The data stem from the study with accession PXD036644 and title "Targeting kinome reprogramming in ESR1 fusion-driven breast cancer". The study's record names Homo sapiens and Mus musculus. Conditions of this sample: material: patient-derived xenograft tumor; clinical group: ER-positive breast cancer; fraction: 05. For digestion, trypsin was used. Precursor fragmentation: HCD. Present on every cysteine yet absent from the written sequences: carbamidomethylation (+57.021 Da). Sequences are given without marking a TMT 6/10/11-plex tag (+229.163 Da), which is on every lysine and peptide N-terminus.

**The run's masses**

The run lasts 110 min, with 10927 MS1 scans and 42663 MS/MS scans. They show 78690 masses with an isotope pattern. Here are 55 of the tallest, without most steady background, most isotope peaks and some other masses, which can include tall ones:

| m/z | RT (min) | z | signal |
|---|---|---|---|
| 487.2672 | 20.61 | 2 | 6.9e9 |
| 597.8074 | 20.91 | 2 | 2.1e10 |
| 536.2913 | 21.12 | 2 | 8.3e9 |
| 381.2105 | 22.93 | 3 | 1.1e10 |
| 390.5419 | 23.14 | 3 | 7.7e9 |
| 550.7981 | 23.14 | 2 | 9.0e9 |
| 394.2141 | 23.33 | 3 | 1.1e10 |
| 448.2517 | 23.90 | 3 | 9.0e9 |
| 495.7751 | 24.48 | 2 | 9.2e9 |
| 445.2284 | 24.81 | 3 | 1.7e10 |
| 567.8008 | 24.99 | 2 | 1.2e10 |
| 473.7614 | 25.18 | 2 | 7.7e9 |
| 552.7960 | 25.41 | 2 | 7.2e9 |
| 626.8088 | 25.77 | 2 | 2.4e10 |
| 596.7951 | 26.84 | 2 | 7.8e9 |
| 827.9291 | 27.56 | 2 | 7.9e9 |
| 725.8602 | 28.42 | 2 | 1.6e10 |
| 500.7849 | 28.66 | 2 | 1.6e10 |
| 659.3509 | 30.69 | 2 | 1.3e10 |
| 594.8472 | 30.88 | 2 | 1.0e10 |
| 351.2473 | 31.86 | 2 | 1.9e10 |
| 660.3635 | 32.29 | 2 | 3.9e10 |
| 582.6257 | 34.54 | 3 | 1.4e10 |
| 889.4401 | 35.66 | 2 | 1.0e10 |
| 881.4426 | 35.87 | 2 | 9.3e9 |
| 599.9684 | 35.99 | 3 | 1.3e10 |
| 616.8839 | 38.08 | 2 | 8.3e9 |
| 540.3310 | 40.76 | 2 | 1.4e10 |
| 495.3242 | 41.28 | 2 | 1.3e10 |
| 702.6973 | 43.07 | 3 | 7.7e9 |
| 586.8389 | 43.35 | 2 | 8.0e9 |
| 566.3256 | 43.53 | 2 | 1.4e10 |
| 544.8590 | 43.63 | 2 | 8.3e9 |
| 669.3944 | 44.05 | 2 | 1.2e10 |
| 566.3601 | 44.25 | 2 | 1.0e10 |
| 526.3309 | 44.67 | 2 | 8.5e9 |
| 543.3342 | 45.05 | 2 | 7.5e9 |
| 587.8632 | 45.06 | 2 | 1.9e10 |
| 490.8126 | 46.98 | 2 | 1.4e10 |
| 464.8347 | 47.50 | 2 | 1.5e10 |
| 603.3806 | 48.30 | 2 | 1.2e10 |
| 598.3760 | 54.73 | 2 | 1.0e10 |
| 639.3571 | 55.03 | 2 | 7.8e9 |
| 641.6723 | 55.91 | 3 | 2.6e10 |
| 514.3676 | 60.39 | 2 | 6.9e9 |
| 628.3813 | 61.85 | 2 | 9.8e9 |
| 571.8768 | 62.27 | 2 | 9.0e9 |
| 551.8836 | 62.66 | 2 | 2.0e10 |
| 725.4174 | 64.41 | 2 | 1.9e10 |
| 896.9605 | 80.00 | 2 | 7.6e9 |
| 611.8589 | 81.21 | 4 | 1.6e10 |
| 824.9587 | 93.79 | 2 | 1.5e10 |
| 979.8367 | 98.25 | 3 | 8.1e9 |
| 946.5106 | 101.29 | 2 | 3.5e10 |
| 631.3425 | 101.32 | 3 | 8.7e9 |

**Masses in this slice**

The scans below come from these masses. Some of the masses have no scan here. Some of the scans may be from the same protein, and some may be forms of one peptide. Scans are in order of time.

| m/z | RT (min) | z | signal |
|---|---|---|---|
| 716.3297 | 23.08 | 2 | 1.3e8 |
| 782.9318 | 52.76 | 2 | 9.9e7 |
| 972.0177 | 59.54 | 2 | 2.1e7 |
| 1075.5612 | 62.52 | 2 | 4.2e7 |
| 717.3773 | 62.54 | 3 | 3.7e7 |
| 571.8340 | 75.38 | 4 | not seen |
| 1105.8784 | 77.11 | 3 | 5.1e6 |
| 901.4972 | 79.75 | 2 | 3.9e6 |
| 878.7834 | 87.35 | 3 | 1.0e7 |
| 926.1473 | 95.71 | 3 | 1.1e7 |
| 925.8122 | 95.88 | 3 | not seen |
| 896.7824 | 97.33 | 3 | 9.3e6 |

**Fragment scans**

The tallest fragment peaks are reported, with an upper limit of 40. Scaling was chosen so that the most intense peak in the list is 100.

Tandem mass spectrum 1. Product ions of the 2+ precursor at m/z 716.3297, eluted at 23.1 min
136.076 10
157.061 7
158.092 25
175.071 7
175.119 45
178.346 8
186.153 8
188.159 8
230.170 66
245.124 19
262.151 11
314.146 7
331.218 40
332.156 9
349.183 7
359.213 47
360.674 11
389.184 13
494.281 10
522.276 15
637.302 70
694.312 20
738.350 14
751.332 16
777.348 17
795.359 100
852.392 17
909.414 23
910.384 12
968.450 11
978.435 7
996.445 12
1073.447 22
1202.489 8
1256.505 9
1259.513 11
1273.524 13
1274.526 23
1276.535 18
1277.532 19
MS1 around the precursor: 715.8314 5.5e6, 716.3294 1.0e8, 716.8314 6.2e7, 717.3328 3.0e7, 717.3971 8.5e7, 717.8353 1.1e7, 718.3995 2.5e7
Assignment: EYDTGGGSSSSR, probability 99%
From: RNA-binding protein 15 (RBM15, Q96T37)
Peak annotations:
imm Y: 136.08
int(SS-H2O): 157.06
y1-NH3: 158.09
int(SS): 175.07
y1: 175.12
cleaved tag: 230.17
y2-NH3: 245.12
y2: 262.15
a1: 331.22
y3-NH3: 332.16
y3: 349.18
b1: 359.21
a2: 494.28
b2: 522.28
b3: 637.30
y8: 694.31
b4: 738.35
b6: 852.39
b7: 909.41
y10: 910.38
a8: 968.45
b8-H2O: 978.44
b8: 996.45
y11: 1073.45

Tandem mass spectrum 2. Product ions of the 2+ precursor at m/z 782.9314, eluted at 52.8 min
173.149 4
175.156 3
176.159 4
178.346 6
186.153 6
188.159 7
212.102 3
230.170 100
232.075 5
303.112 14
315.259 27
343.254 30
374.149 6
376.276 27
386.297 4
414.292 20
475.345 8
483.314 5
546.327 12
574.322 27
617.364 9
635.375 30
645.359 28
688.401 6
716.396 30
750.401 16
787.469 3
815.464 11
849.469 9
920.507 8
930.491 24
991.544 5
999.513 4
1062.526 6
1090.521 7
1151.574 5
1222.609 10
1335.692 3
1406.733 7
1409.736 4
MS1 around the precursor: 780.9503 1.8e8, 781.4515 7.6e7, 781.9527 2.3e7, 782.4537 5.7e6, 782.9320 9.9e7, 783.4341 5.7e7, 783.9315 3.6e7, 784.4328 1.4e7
Assignment: IACAAVDCVK, probability 99%
From: Protein disulfide-isomerase A5 (PDIA5, Q14554)
Peak annotations:
cleaved tag: 230.17
int(AC): 232.08
int(ACA): 303.11
a1: 315.26
b1: 343.25
int(ACAA): 374.15
y1: 376.28
a2: 386.30
b2: 414.29
y2: 475.35
a3: 546.33
b3: 574.32
y3-H2O: 617.36
y3: 635.38
b4: 645.36
a5: 688.40
b5: 716.40
y4: 750.40
a6: 787.47
b6: 815.46
y5: 849.47
y6: 920.51
b7: 930.49
y7: 991.54
a8: 1062.53
b8: 1090.52
y8: 1151.57
y9: 1222.61

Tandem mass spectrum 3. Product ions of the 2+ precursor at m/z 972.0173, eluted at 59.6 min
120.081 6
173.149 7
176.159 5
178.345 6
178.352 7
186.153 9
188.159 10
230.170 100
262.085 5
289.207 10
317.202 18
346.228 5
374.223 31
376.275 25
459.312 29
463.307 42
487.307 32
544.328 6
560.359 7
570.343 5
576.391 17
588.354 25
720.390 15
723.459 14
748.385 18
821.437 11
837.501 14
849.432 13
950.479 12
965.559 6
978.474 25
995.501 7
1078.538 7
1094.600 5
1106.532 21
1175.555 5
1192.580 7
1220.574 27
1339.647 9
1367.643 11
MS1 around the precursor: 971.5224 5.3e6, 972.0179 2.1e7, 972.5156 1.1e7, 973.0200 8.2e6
Assignment: SGLTCTEQNFISK, probability 99%
From: S-formylglutathione hydrolase (ESD, P10768)
Peak annotations:
imm F: 120.08
cleaved tag: 230.17
int(TC): 262.09
a1: 289.21
b1: 317.20
a2: 346.23
b2: 374.22
y1: 376.28
a3: 459.31
y2: 463.31
b3: 487.31
a4: 560.36
b4-H2O: 570.34
y3: 576.39
b4: 588.35
a5: 720.39
y4: 723.46
b5: 748.39
a6: 821.44
y5: 837.50
b6: 849.43
a7: 950.48
y6: 965.56
b7: 978.47
a8: 1078.54
y7: 1094.60
b8: 1106.53
a9: 1192.58
b9: 1220.57
a10: 1339.65
b10: 1367.64

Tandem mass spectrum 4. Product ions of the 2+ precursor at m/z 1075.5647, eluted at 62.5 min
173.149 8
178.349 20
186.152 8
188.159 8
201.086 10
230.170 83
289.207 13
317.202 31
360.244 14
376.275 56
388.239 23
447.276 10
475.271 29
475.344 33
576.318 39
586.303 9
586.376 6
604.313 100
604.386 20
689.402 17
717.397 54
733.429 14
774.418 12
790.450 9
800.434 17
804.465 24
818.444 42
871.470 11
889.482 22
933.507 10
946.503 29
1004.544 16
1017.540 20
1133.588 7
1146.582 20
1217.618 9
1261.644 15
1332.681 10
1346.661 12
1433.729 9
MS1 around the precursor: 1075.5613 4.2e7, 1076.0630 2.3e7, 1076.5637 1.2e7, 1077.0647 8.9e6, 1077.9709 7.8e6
Assignment: SASELTAGAEAEAEEVK, probability 99%
From: Testis-specific Y-encoded-like protein 1 (TSPYL1, Q9H0U9)
Peak annotations:
int(AE): 201.09
cleaved tag: 230.17
a1: 289.21
b1: 317.20
a2: 360.24
y1: 376.28
b2: 388.24
a3: 447.28
b3: 475.27
y2: 475.34
a4: 576.32
b4-H2O: 586.30
y3-H2O: 586.38
b4: 604.31
y3: 604.39
a5: 689.40
b5: 717.40
y4: 733.43
a6: 790.45
b6-H2O: 800.43
y5: 804.47
b6: 818.44
b7-H2O: 871.47
b7: 889.48
y6: 933.51
b8: 946.50
y7: 1004.54
b9: 1017.54
y8: 1133.59
b10: 1146.58
b11: 1217.62
y10: 1261.64
y11: 1332.68
b12: 1346.66
y12: 1433.73

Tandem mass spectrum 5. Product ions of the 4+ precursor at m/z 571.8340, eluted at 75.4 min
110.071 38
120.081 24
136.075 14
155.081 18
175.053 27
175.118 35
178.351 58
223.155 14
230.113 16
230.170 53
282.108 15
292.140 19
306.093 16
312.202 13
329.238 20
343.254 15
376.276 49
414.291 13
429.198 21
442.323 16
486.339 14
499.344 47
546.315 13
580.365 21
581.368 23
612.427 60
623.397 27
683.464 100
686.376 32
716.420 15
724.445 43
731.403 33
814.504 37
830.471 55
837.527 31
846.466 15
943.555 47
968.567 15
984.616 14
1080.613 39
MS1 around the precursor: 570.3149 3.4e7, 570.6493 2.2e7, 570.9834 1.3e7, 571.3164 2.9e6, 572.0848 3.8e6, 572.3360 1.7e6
Assignment: VLGLAMVPGHHIVSIEVQR, probability 99%
From: N-alpha-acetyltransferase 38, NatC auxiliary subunit (NAA38, Q9BRA0)
Peak annotations:
imm H: 110.07
int(PG): 155.08
y1: 175.12
cleaved tag: 230.17
int(PGH): 292.14
b1: 329.24
int(PGHH): 429.20
b2: 442.32
b3: 499.34
b4: 612.43
b5: 683.46
y12²⁺: 686.38
y6: 731.40
b6: 814.50
y7: 830.47
y8: 943.56
y9: 1080.61

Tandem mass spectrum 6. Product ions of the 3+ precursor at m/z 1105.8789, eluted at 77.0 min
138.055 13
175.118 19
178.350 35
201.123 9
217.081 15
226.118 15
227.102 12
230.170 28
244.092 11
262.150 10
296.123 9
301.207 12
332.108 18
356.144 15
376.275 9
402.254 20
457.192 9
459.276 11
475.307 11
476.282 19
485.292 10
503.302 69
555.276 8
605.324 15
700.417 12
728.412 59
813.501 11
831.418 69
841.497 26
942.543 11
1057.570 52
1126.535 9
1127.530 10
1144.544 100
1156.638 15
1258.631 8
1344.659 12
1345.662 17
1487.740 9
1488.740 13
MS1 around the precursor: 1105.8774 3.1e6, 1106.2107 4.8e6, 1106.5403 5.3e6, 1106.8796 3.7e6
Assignment: ATTPQLTDVSEDLDQQSLPSEPEETLSR, probability 99%
From: Reticulophagy regulator 2 (RETREG2, Q8NC44)
Peak annotations:
y1: 175.12
int(SL): 201.12
int(TD): 217.08
int(PQ): 226.12
int(EP): 227.10
cleaved tag: 230.17
int(DQ): 244.09
y2: 262.15
b1: 301.21
int(SED): 332.11
int(EPE): 356.14
b2: 402.25
int(PEET): 457.19
a3: 475.31
y4: 476.28
b3-H2O: 485.29
b3: 503.30
int(PQLTD): 555.28
y5: 605.32
a5: 700.42
b5: 728.41
a6: 813.50
y7: 831.42
b6: 841.50
b7: 942.54
b8: 1057.57
y10-H2O: 1126.54
y10-H2O isotope: 1127.53
y10: 1144.54
b9: 1156.64
y12: 1344.66
y12 isotope: 1345.66
b12: 1487.74
b12 isotope: 1488.74

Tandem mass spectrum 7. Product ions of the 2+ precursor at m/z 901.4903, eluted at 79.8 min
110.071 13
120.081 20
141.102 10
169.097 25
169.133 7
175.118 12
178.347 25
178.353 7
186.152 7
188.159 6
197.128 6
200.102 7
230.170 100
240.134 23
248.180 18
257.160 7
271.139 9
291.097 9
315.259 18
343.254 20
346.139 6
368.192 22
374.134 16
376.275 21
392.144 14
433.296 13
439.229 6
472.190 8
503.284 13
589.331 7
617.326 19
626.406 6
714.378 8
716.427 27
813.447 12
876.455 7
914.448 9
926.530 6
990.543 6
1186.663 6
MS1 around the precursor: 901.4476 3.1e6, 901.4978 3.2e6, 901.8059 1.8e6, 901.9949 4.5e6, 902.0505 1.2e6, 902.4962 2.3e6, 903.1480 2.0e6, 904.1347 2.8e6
Assignment: ICNPVLCPWGK, probability 99%
From: S-formylglutathione hydrolase (ESD, P10768)
Peak annotations:
cleaved tag: 230.17
a1: 315.26
b1: 343.25
y1: 376.28
y2: 433.30
b2: 503.28
a3: 589.33
b3: 617.33
b4: 714.38
y4: 716.43
b5: 813.45
y5: 876.46
b6: 926.53

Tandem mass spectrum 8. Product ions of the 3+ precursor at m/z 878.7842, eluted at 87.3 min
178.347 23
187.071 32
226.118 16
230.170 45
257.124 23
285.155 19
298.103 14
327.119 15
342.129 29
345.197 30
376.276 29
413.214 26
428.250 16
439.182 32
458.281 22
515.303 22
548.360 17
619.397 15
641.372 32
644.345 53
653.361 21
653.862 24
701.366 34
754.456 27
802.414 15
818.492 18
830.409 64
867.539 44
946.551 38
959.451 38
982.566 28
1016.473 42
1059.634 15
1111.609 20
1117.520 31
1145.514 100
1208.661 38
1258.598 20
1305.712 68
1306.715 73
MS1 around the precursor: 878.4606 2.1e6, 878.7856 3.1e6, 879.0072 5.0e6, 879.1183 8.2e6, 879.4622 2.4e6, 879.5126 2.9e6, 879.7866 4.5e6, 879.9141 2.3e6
Assignment: DLGEGEEGELAPPEDLLGRPQAL, probability 99%
From: Reticulophagy regulator 2 (RETREG2, Q8NC44)
Peak annotations:
int(GE): 187.07
int(PQ): 226.12
cleaved tag: 230.17
int(PED): 342.13
b1: 345.20
y4: 428.25
int(PPED): 439.18
b2: 458.28
b3: 515.30
y6: 641.37
b4: 644.35
y12²⁺: 653.36
y12²⁺ isotope: 653.86
b5: 701.37
y7: 754.46
a6: 802.41
b6: 830.41
y8: 867.54
b7: 959.45
y9: 982.57
b8: 1016.47
y10: 1111.61
a9: 1117.52
b9: 1145.51
y11: 1208.66
b10: 1258.60
y12: 1305.71
y12 isotope: 1306.72

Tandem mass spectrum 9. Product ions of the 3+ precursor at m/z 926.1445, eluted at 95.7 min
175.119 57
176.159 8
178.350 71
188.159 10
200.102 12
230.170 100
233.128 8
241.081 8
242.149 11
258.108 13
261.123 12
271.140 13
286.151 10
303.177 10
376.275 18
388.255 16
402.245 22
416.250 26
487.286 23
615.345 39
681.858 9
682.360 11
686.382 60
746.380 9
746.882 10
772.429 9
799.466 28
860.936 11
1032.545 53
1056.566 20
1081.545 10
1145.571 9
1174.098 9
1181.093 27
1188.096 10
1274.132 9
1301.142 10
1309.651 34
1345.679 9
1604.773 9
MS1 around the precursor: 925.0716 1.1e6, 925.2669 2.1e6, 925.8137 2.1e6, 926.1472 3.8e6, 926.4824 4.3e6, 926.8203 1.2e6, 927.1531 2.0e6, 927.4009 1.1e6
Assignment: WAQALQEVEESSRPYLQEVQR at M+1, probability 99%
From: Prominin-2 (PROM2, Q8N271)
Peak annotations:
y1: 175.12
int(AQ): 200.10
cleaved tag: 230.17
int(PY-CO): 233.13
int(LQ): 242.15
int(QE): 258.11
int(PY): 261.12
int(AQA): 271.14
y2-NH3: 286.15
y2: 303.18
a1: 388.26
y3: 402.25
b1: 416.25
b2: 487.29
b3: 615.35
y11²⁺: 681.86
y11²⁺ isotope: 682.36
b4: 686.38
y12²⁺: 746.38
y12²⁺ isotope: 746.88
y6: 772.43
b5: 799.47
y8: 1032.55
b7: 1056.57
y11-NH3: 1345.68

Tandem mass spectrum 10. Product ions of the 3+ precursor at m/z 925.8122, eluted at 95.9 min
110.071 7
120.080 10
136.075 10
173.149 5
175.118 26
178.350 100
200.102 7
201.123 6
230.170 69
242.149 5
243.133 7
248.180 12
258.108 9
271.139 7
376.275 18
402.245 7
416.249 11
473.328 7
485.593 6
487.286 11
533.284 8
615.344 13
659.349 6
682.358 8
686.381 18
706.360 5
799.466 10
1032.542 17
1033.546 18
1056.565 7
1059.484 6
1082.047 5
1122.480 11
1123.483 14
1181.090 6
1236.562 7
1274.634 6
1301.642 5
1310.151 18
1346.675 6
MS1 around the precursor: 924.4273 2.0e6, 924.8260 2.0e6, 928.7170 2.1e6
Assignment: WAQALQEVEESSRPYLQEVQR, probability 99%
From: Prominin-2 (PROM2, Q8N271)
Peak annotations:
imm Y: 136.08
y1: 175.12
cleaved tag: 230.17
int(AQA): 271.14
y3: 402.25
b1: 416.25
b2: 487.29
b3: 615.34
y5: 659.35
b4: 686.38
b5: 799.47
y8: 1032.54
y8 isotope: 1033.55
b7: 1056.57

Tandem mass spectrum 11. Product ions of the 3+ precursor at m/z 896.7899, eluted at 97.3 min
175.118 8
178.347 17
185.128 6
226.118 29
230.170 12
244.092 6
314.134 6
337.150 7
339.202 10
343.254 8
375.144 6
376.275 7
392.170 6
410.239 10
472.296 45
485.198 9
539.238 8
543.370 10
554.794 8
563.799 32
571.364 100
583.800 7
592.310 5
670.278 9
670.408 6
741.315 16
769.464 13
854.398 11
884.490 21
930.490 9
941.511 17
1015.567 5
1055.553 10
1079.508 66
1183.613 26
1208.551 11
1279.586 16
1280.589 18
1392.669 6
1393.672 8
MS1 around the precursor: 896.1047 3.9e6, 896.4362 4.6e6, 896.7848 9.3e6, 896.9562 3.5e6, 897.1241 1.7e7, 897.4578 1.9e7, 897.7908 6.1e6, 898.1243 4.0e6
Assignment: LEVPTDGNAGLLAEPQIAMFCGR, probability 99%
From: Amyloid-beta precursor protein (APP, P05067)
Peak annotations:
y1: 175.12
int(LA): 185.13
int(PQ): 226.12
cleaved tag: 230.17
int(PTD): 314.13
int(PQI): 339.20
b1: 343.25
y3-NH3: 375.14
y3: 392.17
int(PQIA): 410.24
b2: 472.30
int(PTDGN): 485.20
y4: 539.24
a3: 543.37
b3: 571.36
y5: 670.28
y6: 741.32
b5: 769.46
y7: 854.40
b6: 884.49
b7: 941.51
b8: 1055.55
y9: 1079.51
b10: 1183.61
y10: 1208.55
y11: 1279.59
y11 isotope: 1280.59
y12: 1392.67
y12 isotope: 1393.67

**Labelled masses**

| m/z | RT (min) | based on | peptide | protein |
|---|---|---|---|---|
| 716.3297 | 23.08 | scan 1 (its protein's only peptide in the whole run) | EYDTGGGSSSSR | RBM15 (rests on one peptide) |
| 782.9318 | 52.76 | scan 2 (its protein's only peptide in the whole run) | IACAAVDCVK | PDIA5 (rests on one peptide) |
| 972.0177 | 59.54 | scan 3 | SGLTCTEQNFISK | ESD |
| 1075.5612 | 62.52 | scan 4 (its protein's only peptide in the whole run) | SASELTAGAEAEAEEVK | TSPYL1 (rests on one peptide) |
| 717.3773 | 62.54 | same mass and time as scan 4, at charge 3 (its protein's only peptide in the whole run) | SASELTAGAEAEAEEVK | TSPYL1 (rests on one peptide) |
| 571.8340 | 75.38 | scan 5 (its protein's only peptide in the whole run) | VLGLAMVPGHHIVSIEVQR | NAA38 (rests on one peptide) |
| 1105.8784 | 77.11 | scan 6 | ATTPQLTDVSEDLDQQSLPSEPEETLSR | RETREG2 |
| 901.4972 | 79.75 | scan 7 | ICNPVLCPWGK | ESD |
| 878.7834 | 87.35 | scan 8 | DLGEGEEGELAPPEDLLGRPQAL | RETREG2 |
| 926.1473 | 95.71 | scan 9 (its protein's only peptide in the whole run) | WAQALQEVEESSRPYLQEVQR at M+1 | PROM2 (rests on one peptide) |
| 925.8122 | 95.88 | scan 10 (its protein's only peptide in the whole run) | WAQALQEVEESSRPYLQEVQR | PROM2 (rests on one peptide) |
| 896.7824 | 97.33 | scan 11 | LEVPTDGNAGLLAEPQIAMFCGR | APP |

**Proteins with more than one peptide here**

- Scans 3 and 7: 2 peptides of S-formylglutathione hydrolase (ESD, P10768). These scans cover residues 52-64 and 175-185 of its 282 residues.
- Scans 6 and 8: 2 peptides of Reticulophagy regulator 2 (RETREG2, Q8NC44). These scans cover residues 328-378 of its 543 residues.